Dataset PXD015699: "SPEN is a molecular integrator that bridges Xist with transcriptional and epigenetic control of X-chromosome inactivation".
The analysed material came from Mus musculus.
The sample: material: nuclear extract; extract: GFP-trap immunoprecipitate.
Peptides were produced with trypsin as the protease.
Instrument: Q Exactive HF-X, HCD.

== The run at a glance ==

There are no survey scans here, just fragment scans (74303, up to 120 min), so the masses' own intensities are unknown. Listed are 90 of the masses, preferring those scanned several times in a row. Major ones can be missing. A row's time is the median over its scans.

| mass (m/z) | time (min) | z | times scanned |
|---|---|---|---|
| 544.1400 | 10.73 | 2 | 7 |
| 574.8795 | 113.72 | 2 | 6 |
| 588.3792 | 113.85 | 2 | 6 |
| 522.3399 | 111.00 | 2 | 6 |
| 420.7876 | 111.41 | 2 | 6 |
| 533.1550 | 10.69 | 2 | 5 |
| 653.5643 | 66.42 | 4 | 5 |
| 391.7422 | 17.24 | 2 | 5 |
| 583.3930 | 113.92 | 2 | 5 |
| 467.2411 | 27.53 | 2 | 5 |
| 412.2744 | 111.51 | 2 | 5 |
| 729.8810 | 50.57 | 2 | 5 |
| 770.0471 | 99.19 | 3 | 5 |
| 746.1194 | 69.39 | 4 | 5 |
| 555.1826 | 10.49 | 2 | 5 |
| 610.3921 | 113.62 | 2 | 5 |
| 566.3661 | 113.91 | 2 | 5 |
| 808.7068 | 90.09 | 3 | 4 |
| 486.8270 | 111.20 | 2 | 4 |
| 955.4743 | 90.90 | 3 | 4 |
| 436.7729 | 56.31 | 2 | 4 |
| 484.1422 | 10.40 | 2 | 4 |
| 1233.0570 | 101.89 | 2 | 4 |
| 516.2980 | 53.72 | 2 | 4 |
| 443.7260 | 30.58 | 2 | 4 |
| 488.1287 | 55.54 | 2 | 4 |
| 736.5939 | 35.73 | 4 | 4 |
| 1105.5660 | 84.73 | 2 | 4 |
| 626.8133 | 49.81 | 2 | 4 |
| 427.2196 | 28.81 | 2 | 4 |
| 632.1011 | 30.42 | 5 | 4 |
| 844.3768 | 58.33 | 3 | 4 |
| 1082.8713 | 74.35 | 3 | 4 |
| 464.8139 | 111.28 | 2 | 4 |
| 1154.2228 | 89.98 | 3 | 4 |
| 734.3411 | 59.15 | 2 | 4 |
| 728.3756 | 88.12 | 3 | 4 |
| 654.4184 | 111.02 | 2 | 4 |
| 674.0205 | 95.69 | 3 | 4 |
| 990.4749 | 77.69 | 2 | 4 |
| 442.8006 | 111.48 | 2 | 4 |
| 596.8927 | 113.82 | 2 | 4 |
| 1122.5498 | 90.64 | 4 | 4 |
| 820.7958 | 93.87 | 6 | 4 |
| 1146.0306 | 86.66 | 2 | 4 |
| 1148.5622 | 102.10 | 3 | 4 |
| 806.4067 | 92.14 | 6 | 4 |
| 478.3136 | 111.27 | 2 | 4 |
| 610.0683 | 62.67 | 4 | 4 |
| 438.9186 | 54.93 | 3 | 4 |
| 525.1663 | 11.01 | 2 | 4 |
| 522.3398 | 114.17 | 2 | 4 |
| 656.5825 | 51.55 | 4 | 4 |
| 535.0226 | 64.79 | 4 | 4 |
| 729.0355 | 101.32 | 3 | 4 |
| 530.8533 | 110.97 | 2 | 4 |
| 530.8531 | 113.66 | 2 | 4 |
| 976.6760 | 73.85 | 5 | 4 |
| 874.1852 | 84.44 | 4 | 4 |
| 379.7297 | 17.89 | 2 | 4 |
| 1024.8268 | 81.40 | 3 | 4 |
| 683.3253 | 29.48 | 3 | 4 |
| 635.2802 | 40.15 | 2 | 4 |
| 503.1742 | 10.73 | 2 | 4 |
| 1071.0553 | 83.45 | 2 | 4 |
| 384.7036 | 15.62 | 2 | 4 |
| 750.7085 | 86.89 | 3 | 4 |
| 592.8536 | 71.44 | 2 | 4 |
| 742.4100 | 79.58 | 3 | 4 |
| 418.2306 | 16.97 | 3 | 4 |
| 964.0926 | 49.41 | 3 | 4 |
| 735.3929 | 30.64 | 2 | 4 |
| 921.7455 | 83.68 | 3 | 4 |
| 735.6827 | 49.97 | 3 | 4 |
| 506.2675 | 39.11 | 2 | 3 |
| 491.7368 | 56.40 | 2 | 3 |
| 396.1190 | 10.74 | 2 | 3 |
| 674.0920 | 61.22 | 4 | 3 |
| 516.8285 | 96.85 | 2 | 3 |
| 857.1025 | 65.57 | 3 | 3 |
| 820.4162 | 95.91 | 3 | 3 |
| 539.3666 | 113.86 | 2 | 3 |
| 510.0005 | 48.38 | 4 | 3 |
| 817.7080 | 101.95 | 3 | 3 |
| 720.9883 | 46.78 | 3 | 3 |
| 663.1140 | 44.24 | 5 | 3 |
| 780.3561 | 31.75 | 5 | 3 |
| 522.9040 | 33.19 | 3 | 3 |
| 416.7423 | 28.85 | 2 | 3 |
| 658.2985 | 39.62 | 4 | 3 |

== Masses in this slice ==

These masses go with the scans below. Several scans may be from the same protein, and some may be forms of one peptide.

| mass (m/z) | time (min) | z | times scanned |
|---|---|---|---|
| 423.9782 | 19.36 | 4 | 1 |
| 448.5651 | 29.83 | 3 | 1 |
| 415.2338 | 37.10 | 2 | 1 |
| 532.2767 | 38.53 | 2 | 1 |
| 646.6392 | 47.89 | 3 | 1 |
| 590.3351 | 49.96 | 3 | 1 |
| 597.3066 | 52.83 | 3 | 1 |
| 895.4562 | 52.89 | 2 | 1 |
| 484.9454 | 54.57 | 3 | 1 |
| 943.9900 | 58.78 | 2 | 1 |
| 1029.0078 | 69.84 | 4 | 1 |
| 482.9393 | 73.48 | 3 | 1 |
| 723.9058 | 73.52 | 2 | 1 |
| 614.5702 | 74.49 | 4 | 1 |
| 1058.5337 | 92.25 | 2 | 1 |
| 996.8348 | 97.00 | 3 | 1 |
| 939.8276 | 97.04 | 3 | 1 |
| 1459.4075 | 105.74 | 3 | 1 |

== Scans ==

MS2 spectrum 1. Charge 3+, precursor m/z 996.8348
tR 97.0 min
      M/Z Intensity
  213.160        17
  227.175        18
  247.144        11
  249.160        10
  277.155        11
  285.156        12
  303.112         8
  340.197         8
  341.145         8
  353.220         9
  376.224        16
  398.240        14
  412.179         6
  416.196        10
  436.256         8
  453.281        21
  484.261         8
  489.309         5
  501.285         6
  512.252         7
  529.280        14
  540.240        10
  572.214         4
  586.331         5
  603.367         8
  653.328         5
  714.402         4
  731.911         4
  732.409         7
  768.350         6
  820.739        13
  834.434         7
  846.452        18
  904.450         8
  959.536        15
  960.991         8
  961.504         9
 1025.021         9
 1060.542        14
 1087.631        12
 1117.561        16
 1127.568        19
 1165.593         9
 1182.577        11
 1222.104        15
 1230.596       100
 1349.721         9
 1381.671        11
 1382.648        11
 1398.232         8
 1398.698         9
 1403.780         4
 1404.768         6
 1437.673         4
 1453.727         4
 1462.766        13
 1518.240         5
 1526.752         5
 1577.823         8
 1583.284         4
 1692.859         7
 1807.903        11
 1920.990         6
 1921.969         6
Best candidate: LLGNMPENAQIDDDLFDKINEAMLIR
Estimated confidence: very strong
Other contenders: none close
Assignments: 603.37 (y5+), 732.41 (y6+), 846.45 (y7+), 959.54 (y8+), 1087.63 (y9+), 1349.72 (y11+), 731.91 (y12++), 1577.82 (y13+), 1692.86 (y14+), 1807.90 (y15+), 904.45 (y15++), 1920.99 (y16+), 960.99 (y16++), 1025.02 (y17++), 1060.54 (y18++), 1117.56 (y19++), 1230.60 (y21++), 1381.67 (y24++), 227.18 (b2+), 398.24 (b4+), 529.28 (b5+), 586.33 (y5-NH3+), 714.40 (y6-H2O+), 1222.10 (y21-NH3++), 512.25 (b5-NH3+), 1398.70 (b25-H2O++), 501.29 (a5+), 285.16 (int. LGN), 303.11 (int. GNM), 341.15 (int. PEN), 416.20 (int. LGNM), 540.24 (int. PENAQ), 653.33 (int. PENAQI)

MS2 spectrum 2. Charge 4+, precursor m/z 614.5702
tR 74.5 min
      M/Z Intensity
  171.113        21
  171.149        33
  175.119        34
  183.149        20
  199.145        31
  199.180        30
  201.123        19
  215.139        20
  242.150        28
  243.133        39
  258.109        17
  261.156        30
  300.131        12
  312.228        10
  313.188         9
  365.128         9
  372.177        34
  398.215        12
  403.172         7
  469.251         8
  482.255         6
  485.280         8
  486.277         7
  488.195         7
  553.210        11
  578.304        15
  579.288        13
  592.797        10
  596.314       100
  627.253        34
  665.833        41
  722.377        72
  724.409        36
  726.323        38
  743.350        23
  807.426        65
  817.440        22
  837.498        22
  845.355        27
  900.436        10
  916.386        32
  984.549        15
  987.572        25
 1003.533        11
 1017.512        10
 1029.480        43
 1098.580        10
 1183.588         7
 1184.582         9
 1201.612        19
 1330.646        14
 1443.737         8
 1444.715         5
Best candidate: ANNMGVGVVGIIECNFLKPTHNK
Estimated confidence: very strong
Other contenders: none close
Assignments: 261.16 (y2+), 398.22 (y3+), 596.31 (y5+), 724.41 (y6+), 837.50 (y7+), 1201.61 (y10+), 1330.65 (y11+), 665.83 (y11++), 1443.74 (y12+), 722.38 (y12++), 807.43 (y14++), 300.13 (b3+), 488.20 (b5+), 743.35 (b8+), 578.30 (y5-H2O+), 579.29 (y5-NH3+), 1183.59 (y10-H2O+), 1184.58 (y10-NH3+), 592.80 (y10-NH3++), 627.25 (b7-NH3+), 726.32 (b8-NH3+), 171.11 (int. GI), 171.15 (int. VV-CO), 199.15 (int. VV), 215.14 (int. IE-CO), 243.13 (int. IE), 313.19 (int. GVGV), 365.13 (int. CNF)

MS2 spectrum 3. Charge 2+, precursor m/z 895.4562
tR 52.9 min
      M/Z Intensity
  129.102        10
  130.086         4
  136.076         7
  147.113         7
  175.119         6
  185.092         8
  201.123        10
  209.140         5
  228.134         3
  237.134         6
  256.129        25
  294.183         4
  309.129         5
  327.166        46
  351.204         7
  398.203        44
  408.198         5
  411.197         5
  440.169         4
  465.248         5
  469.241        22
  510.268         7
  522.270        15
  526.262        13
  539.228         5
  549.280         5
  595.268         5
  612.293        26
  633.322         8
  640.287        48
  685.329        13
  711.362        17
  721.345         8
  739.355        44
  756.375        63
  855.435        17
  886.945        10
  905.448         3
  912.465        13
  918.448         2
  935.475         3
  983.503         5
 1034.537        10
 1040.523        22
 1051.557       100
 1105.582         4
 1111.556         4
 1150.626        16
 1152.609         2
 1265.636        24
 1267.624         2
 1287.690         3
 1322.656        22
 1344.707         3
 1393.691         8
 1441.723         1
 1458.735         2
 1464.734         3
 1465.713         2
Best candidate: VTMNGHVPVGLYGNGFK
Estimated confidence: very strong
Other contenders: none close
Assignments: 147.11 (y1+), 294.18 (y2+), 351.20 (y3+), 465.25 (y4+), 522.27 (y5+), 685.33 (y6+), 855.44 (y8+), 1051.56 (y10+), 1150.63 (y11+), 1287.69 (y12+), 1344.71 (y13+), 201.12 (b2+), 640.29 (b6+), 739.36 (b7+), 935.48 (b9+), 1105.58 (b11+), 129.10 (y1-H2O+), 130.09 (y1-NH3+), 469.24 (y9-NH3++), 1034.54 (y10-NH3+), 1441.72 (y14-NH3+), 721.35 (b7-H2O+), 918.45 (b9-NH3+), 612.29 (a6+), 711.36 (a7+), 886.95 (precursor-NH3++), 209.14 (int. HV-CO), 237.13 (int. HV), 309.13 (int. NGH), 408.20 (int. NGHV), 440.17 (int. MNGH), 136.08 (imm(Y))

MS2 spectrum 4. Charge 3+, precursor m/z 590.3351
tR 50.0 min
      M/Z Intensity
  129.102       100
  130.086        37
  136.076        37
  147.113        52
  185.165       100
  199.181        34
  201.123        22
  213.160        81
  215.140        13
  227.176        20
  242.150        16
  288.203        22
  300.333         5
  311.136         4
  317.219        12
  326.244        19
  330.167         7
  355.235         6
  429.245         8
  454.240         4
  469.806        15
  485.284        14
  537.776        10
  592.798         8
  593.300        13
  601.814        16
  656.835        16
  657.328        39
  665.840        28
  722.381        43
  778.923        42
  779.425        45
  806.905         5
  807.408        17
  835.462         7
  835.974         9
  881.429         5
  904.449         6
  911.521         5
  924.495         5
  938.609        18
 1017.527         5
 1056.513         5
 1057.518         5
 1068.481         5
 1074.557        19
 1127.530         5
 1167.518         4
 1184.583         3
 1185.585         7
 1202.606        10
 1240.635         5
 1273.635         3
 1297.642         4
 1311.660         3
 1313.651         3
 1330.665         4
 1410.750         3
Best candidate: VLLLQQGLNDRSDAVK
Estimated confidence: very strong
Other contenders: none close
Assignments: 147.11 (y1+), 317.22 (y3+), 904.45 (y8+), 1017.53 (y9+), 1074.56 (y10+), 537.78 (y10++), 1202.61 (y11+), 601.81 (y11++), 1330.67 (y12+), 665.84 (y12++), 722.38 (y13++), 778.92 (y14++), 835.46 (y15++), 213.16 (b2+), 326.24 (b3+), 129.10 (y1-H2O+), 130.09 (y1-NH3+), 1057.52 (y10-NH3+), 1184.58 (y11-H2O+), 1185.59 (y11-NH3+), 592.80 (y11-H2O++), 593.30 (y11-NH3++), 1313.65 (y12-NH3+), 656.84 (y12-H2O++), 657.33 (y12-NH3++), 185.17 (a2+), 199.18 (int. LL-CO), 227.18 (int. LL), 242.15 (int. LQ), 355.24 (int. LLQ), 779.43 (y14++ isotope)

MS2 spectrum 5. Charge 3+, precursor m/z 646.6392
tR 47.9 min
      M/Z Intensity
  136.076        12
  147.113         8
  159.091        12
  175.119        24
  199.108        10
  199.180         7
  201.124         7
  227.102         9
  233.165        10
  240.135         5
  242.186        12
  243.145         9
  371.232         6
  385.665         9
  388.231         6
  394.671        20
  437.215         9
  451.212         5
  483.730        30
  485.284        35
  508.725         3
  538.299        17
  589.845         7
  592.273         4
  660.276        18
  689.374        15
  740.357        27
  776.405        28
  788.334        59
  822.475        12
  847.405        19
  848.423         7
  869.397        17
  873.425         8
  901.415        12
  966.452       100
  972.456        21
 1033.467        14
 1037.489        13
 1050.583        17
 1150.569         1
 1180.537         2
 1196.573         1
Best candidate: QERMDQIAPESDYSLR
Estimated confidence: very strong
Other contenders: none close
Assignments: 175.12 (y1+), 538.30 (y4+), 740.36 (y6+), 869.40 (y7+), 966.45 (y8+), 483.73 (y8++), 1037.49 (y9+), 1150.57 (y10+), 660.28 (b5+), 788.33 (b6+), 394.67 (b6++), 901.42 (b7+), 451.21 (b7++), 972.46 (b8+), 385.67 (b6-H2O++), 1180.54 (b10-H2O+), 873.43 (a7+), 199.11 (int. PE-CO), 201.12 (int. SL), 227.10 (int. PE), 136.08 (imm(Y))

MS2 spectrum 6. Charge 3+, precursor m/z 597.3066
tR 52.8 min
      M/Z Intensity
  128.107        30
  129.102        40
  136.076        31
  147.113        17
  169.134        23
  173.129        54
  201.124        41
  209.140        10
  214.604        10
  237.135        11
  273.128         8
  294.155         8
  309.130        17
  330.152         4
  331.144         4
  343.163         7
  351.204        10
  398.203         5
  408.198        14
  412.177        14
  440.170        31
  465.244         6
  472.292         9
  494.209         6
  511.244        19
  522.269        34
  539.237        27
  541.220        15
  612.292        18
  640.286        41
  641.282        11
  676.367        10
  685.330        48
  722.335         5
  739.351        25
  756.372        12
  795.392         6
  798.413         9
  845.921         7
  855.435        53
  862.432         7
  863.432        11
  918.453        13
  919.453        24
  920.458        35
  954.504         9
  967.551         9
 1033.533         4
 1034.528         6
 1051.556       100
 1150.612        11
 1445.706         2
The same neutral mass as scan 3, in a different charge state and at about the same time. Recurring here: that scan's y1+, y3+, y4+, y5+, y6+, y8+, y10+ and y11+.
Best candidate: VTMNGHVPVGLYGNGFK
Estimated confidence: very strong
Other contenders: none close
Assignments: 147.11 (y1+), 351.20 (y3+), 465.24 (y4+), 522.27 (y5+), 685.33 (y6+), 343.16 (y6++), 798.41 (y7+), 855.44 (y8+), 954.50 (y9+), 1051.56 (y10+), 1150.61 (y11+), 795.39 (y15++), 845.92 (y16++), 201.12 (b2+), 640.29 (b6+), 739.35 (b7+), 129.10 (y1-H2O+), 1034.53 (y10-NH3+), 722.34 (b7-NH3+), 918.45 (b9-NH3+), 173.13 (a2+), 612.29 (a6+), 209.14 (int. HV-CO), 237.14 (int. HV), 294.16 (int. GHV), 309.13 (int. NGH), 408.20 (int. NGHV), 440.17 (int. MNGH), 136.08 (imm(Y))

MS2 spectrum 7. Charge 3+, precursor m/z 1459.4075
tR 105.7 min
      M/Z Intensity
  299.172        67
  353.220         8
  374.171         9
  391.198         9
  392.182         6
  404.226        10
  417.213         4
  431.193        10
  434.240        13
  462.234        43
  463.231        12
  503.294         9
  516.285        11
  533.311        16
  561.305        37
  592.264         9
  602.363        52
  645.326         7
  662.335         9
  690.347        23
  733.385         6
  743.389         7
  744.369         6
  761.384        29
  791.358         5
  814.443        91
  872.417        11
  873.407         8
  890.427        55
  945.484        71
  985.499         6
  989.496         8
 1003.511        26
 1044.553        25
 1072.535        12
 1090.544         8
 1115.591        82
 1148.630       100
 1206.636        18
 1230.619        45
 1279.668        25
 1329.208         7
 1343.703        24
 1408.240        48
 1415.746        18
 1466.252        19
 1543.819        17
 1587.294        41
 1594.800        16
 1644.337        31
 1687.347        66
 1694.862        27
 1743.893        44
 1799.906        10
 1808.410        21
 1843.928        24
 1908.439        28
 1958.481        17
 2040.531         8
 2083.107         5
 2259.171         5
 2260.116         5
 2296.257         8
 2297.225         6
Best candidate: GLQYVEAEISINEDGTVFDGRPIESLSLIDAVMPDVVQTR
Estimated confidence: very strong
Other contenders: none close
Assignments: 404.23 (y3+), 503.29 (y4+), 602.36 (y5+), 814.44 (y7+), 945.48 (y8+), 1044.55 (y9+), 1115.59 (y10+), 1230.62 (y11+), 1343.70 (y12+), 1543.82 (y14+), 2083.11 (y19+), 1148.63 (y21++), 1279.67 (y23++), 1329.21 (y24++), 1408.24 (y26++), 1587.29 (y29++), 1687.35 (y31++), 1743.89 (y32++), 1808.41 (y33++), 1843.93 (y34++), 299.17 (b3+), 462.23 (b4+), 561.31 (b5+), 690.35 (b6+), 761.38 (b7+), 890.43 (b8+), 1003.51 (b9+), 1090.54 (b10+), 1799.91 (y33-NH3++), 872.42 (b8-H2O+), 873.41 (b8-NH3+), 985.50 (b9-H2O+), 1072.54 (b10-H2O+), 434.24 (a4+), 533.31 (a5+), 733.39 (a7+), 374.17 (int. YVE-H2O), 391.20 (int. QYV), 392.18 (int. YVE)

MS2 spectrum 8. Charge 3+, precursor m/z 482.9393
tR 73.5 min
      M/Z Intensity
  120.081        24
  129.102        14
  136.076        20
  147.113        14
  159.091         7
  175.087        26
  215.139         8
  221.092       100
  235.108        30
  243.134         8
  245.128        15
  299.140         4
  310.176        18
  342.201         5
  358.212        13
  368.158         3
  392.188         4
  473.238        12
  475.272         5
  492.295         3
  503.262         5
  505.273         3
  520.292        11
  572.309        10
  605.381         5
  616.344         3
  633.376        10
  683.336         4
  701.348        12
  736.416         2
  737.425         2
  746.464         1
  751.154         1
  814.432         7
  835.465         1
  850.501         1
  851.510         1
Best candidate: KFPFILEVYYK
Estimated confidence: very strong
Other contenders: none close
Assignments: 147.11 (y1+), 310.18 (y2+), 473.24 (y3+), 572.31 (y4+), 701.35 (y5+), 814.43 (y6+), 520.29 (b4+), 633.38 (b5+), 746.46 (b6+), 129.10 (y1-H2O+), 683.34 (y5-H2O+), 503.26 (b4-NH3+), 616.34 (b5-NH3+), 492.30 (a4+), 605.38 (a5+), 342.20 (int. LEV), 358.21 (int. PFI), 120.08 (imm(F)), 136.08 (imm(Y))

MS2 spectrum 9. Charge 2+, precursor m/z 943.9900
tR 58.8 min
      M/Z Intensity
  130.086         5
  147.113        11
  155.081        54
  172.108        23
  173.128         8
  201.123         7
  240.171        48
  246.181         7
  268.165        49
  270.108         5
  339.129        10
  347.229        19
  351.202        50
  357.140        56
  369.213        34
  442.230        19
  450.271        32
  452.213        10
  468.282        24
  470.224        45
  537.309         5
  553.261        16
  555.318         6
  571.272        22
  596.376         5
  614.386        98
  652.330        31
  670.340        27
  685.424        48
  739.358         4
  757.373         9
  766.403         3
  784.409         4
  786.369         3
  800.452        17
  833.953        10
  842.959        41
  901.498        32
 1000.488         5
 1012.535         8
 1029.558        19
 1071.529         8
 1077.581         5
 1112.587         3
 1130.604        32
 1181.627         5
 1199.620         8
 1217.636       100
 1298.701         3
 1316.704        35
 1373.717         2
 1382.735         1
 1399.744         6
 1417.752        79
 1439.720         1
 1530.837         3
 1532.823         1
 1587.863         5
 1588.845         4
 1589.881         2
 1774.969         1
Best candidate: SDPGITVSTQTDAPGLTVK
Estimated confidence: very strong
Other contenders: none close
Assignments: 147.11 (y1+), 246.18 (y2+), 347.23 (y3+), 614.39 (y6+), 685.42 (y7+), 800.45 (y8+), 901.50 (y9+), 1029.56 (y10+), 1130.60 (y11+), 1217.64 (y12+), 1316.70 (y13+), 1417.75 (y14+), 1530.84 (y15+), 1587.86 (y16+), 842.96 (y17++), 357.14 (b4+), 470.22 (b5+), 571.27 (b6+), 670.34 (b7+), 757.37 (b8+), 130.09 (y1-NH3+), 596.38 (y6-H2O+), 1012.54 (y10-NH3+), 1112.59 (y11-H2O+), 1199.62 (y12-H2O+), 1298.70 (y13-H2O+), 1399.74 (y14-H2O+), 833.95 (y17-H2O++), 339.13 (b4-H2O+), 452.21 (b5-H2O+), 553.26 (b6-H2O+), 652.33 (b7-H2O+), 739.36 (b8-H2O+), 442.23 (a5+), 155.08 (int. PG), 173.13 (int. TV-CO), 201.12 (int. TV), 268.17 (int. PGI), 270.11 (int. DPG), 369.21 (int. PGIT), 468.28 (int. PGITV)

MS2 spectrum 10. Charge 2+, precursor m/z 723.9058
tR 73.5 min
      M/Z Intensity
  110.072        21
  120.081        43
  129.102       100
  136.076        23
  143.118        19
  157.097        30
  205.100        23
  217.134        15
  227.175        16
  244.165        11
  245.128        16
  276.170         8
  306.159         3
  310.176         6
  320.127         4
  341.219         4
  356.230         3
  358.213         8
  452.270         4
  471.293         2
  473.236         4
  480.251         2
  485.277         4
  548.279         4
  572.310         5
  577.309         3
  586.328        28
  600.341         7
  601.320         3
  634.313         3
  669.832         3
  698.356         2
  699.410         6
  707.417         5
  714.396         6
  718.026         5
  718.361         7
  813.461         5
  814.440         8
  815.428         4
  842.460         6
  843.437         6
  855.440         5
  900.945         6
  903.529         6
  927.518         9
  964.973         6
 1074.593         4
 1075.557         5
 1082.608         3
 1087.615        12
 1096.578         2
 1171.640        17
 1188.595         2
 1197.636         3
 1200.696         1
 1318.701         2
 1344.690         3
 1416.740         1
The same neutral mass as scan 8, in a different charge state and at about the same time. Shared peaks include scan 8's y2+, y3+, y4+ and y6+.
Best candidate: KFPFILEVYYK
Estimated confidence: very strong
Other contenders: none close
Assignments: 310.18 (y2+), 473.24 (y3+), 572.31 (y4+), 814.44 (y6+), 927.52 (y7+), 1074.59 (y8+), 1171.64 (y9+), 586.33 (y9++), 1318.70 (y10+), 276.17 (b2+), 129.10 (y1-H2O+), 577.31 (y9-H2O++), 358.21 (int. PFI), 600.34 (int. PFILE), 699.41 (int. PFILEV), 120.08 (imm(F)), 136.08 (imm(Y))

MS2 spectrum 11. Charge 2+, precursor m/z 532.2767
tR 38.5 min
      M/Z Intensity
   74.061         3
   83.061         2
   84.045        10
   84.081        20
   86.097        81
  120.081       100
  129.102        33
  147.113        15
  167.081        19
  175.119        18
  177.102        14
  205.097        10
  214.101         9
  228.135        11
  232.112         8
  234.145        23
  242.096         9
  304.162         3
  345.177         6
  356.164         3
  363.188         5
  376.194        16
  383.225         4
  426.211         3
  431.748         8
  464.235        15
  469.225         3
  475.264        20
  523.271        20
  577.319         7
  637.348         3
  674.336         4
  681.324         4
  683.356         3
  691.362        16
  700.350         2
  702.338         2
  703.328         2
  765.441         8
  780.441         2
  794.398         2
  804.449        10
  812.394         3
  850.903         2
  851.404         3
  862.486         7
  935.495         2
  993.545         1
Best candidate: QMINLTESK
Estimated confidence: very strong
Other contenders: none close
Assignments: 147.11 (y1+), 234.15 (y2+), 363.19 (y3+), 464.24 (y4+), 577.32 (y5+), 691.36 (y6+), 804.45 (y7+), 935.50 (y8+), 129.10 (y1-H2O+), 345.18 (y3-H2O+), 674.34 (y6-NH3+), 242.10 (b2-H2O+), 356.16 (b3-NH3+), 469.23 (b4-H2O+), 683.36 (b6-H2O+), 812.39 (b7-H2O+), 232.11 (a2+), 523.27 (precursor-H2O++), 228.14 (int. IN), 74.06 (imm(T)), 84.05 (imm(E-H2O)), 84.08 (imm(K-NH3)), 86.10 (imm(L/I))

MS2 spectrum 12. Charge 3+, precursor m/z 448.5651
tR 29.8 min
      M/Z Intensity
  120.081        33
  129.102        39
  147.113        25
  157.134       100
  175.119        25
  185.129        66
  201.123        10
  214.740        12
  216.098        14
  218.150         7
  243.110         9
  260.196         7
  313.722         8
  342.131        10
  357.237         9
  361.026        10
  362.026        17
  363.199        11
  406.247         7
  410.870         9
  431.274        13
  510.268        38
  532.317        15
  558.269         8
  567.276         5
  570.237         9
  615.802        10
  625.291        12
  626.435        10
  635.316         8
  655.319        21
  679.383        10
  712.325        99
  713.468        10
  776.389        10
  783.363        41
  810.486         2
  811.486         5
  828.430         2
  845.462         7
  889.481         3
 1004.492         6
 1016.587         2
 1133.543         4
Best candidate: IPEDLDETAGRK
Estimated confidence: strong
Other contenders: none close
Assignments: 147.11 (y1+), 431.27 (y4+), 532.32 (y5+), 776.39 (y7+), 889.48 (y8+), 1004.49 (y9+), 1133.54 (y10+), 567.28 (y10++), 615.80 (y11++), 410.87 (y11+++), 129.10 (y1-H2O+), 558.27 (y10-H2O++)

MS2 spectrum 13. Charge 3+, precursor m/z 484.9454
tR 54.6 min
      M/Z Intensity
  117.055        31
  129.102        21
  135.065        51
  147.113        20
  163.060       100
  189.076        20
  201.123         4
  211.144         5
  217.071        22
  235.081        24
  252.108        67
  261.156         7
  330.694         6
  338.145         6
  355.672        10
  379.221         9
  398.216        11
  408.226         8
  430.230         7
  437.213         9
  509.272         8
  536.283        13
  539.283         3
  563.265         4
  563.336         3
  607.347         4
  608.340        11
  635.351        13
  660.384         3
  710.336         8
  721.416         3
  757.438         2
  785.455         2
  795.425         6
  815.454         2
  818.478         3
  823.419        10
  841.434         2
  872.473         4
Best candidate: AEHVVVPIVTFNK
Estimated confidence: very strong
Other contenders: none close
Assignments: 147.11 (y1+), 261.16 (y2+), 408.23 (y3+), 509.27 (y4+), 608.34 (y5+), 818.48 (y7+), 338.15 (b3+), 437.21 (b4+), 536.28 (b5+), 635.35 (b6+), 129.10 (y1-H2O+)

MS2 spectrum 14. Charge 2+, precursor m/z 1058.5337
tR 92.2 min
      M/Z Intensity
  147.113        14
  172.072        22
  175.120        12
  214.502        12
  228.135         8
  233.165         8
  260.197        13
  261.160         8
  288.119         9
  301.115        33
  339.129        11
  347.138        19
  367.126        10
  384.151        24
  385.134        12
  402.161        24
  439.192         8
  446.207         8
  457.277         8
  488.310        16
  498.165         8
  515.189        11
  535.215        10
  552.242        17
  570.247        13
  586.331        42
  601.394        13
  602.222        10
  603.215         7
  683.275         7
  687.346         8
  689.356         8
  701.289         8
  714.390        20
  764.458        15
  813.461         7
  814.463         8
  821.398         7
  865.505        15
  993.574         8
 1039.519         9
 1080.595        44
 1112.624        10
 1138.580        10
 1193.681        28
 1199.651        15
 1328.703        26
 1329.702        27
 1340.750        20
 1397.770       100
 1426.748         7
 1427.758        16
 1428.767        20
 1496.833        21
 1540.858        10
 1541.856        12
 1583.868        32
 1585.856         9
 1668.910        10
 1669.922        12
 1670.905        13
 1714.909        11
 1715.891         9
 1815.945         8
Best candidate: NGETMSVGFLSQTYLEVIK
Estimated confidence: very strong
Other contenders: none close
Assignments: 147.11 (y1+), 260.20 (y2+), 488.31 (y4+), 601.39 (y5+), 764.46 (y6+), 865.51 (y7+), 1080.60 (y9+), 1193.68 (y10+), 1340.75 (y11+), 1397.77 (y12+), 1496.83 (y13+), 1583.87 (y14+), 1714.91 (y15+), 1815.95 (y16+), 172.07 (b2+), 301.12 (b3+), 402.16 (b4+), 384.15 (b4-H2O+), 385.13 (b4-NH3+), 515.19 (b5-H2O+), 602.22 (b6-H2O+), 603.22 (b6-NH3+), 701.29 (b7-H2O+), 233.17 (int. FL-CO), 261.16 (int. FL), 288.12 (int. GET)

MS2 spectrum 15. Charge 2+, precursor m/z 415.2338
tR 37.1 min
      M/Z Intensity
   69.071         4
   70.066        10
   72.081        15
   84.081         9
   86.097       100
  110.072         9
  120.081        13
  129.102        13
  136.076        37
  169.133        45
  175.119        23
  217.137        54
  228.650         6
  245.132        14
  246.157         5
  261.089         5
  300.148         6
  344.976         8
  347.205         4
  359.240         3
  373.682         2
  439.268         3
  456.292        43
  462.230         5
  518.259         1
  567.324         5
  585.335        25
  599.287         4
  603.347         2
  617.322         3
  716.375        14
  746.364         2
Best candidate: IMEPLAR
Estimated confidence: very strong
Other contenders: none close
Assignments: 175.12 (y1+), 246.16 (y2+), 359.24 (y3+), 456.29 (y4+), 228.65 (y4++), 585.34 (y5+), 716.38 (y6+), 245.13 (b2+), 439.27 (y4-NH3+), 567.32 (y5-H2O+), 217.14 (a2+), 261.09 (int. ME), 70.07 (imm(P)), 86.10 (imm(L/I))

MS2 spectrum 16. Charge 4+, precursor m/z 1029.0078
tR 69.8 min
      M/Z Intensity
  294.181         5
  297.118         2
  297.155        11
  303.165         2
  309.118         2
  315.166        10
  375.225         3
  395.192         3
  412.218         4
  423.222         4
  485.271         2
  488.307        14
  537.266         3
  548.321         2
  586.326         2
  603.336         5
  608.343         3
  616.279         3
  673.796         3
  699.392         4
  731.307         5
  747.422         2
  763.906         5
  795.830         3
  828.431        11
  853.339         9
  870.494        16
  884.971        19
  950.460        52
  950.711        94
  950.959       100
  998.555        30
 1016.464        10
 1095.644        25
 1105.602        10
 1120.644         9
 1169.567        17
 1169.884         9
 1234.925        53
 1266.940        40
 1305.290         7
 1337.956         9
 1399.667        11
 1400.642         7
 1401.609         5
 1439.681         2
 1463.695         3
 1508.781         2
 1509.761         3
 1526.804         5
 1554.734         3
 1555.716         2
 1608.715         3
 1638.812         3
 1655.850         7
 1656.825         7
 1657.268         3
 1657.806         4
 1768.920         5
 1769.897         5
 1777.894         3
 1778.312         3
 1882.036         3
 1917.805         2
Best candidate: LSNPPVENSSYKNDDDEDVIILEENSTPKPAVDLEVK
Estimated confidence: strong
Other contenders: none close
Assignments: 375.23 (y3+), 488.31 (y4+), 603.34 (y5+), 870.49 (y8+), 1095.64 (y10+), 548.32 (y10++), 699.39 (y13++), 1526.80 (y14+), 763.91 (y14++), 1655.85 (y15+), 828.43 (y15++), 1768.92 (y16+), 884.97 (y16++), 1882.04 (y17+), 1266.94 (y34+++), 315.17 (b3+), 412.22 (b4+), 608.34 (b6+), 1508.78 (y14-H2O+), 1509.76 (y14-NH3+), 1638.81 (y15-NH3+), 297.16 (b3-H2O+), 395.19 (b4-NH3+), 294.18 (int. PPV), 423.22 (int. PPVE), 537.27 (int. PPVEN)

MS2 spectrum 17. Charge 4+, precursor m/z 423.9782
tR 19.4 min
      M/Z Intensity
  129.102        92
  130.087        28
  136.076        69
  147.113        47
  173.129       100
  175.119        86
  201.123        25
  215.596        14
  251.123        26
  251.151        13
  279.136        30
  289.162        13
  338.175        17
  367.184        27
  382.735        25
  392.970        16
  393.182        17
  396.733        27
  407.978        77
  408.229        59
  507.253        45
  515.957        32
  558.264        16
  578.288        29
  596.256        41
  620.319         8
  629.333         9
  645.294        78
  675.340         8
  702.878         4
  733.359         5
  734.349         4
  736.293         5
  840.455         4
Best candidate: no confident match

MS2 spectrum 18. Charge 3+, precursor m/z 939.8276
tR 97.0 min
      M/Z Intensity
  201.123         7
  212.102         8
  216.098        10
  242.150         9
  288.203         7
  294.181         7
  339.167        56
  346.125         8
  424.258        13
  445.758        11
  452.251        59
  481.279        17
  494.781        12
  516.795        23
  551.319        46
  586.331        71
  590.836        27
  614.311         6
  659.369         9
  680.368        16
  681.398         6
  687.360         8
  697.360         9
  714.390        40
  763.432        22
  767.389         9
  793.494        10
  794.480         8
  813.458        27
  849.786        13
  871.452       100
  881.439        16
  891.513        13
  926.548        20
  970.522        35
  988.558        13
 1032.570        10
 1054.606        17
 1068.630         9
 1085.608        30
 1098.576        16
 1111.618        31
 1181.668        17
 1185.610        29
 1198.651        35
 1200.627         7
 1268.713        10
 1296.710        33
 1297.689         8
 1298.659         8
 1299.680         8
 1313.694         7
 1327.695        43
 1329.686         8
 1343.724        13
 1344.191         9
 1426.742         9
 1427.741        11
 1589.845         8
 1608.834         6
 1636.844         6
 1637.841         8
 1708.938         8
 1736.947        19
Best candidate: [Acetyl]-AKPPAVAAAAAAAASEELSQVPDEELLR
Estimated confidence: strong
Other contenders: none close
Assignments: 288.20 (y2+), 659.37 (y5+), 871.45 (y7+), 970.52 (y8+), 1098.58 (y9+), 1185.61 (y10+), 1427.74 (y12+), 242.15 (b2+), 445.76 (b10++), 481.28 (b11++), 516.80 (b12++), 1344.19 (y27-NH3++), 1085.61 (b13-H2O+), 687.36 (b16-NH3++), 346.13 (int. SEE)

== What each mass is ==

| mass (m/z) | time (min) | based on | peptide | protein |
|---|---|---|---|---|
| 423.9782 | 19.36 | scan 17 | not assigned | - |
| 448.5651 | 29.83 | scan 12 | IPEDLDETAGRK | Morc3 |
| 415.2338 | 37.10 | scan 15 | IMEPLAR | Cebpzos |
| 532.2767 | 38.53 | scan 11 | QMINLTESK | Morc3 |
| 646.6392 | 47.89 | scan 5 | QERMDQIAPESDYSLR | Morc3 |
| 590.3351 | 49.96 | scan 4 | VLLLQQGLNDRSDAVK | Ncapg |
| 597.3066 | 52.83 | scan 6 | VTMNGHVPVGLYGNGFK | Morc3 |
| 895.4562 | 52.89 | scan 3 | VTMNGHVPVGLYGNGFK | Morc3 |
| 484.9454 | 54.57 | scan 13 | AEHVVVPIVTFNK | Morc3 |
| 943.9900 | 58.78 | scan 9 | SDPGITVSTQTDAPGLTVK | Morc3 |
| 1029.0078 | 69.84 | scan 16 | LSNPPVENSSYKNDDDEDVIILEENSTPKPAVDLEVK | Morc3 |
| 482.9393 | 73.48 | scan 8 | KFPFILEVYYK | Cebpzos |
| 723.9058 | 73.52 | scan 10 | KFPFILEVYYK | Cebpzos |
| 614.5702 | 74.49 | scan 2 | ANNMGVGVVGIIECNFLKPTHNK | Morc3 |
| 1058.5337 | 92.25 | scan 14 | NGETMSVGFLSQTYLEVIK | Morc3 |
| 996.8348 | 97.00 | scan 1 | LLGNMPENAQIDDDLFDKINEAMLIR | Ncapg |
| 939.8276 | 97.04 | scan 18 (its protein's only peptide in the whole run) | [Acetyl]-AKPPAVAAAAAAAASEELSQVPDEELLR | Ccdc85c (rests on one peptide) |
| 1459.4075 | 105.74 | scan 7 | GLQYVEAEISINEDGTVFDGRPIESLSLIDAVMPDVVQTR | Tbl1x |

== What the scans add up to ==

- Scans 1 and 4: 2 peptides of Non-SMC condensin I complex, subunit G (Ncapg, E9PWG6). These scans cover residues 125-150 and 247-262 of its 1004 residues.
- Scans 2, 3, 5, 6, 9, 11, 12, 13, 14 and 16: 9 peptides of MORC family CW-type zinc finger protein 3 (Morc3, F7BJB9). These scans cover residues 89-105, 121-152, 155-163, 221-232, 237-252, 336-358, 562-598 and 639-657 of its 942 residues.
- Scans 8, 10 and 15: 2 peptides of Protein CEBPZOS (Cebpzos, Q8BTE5). These scans cover residues 4-10 and 47-57 of its 80 residues.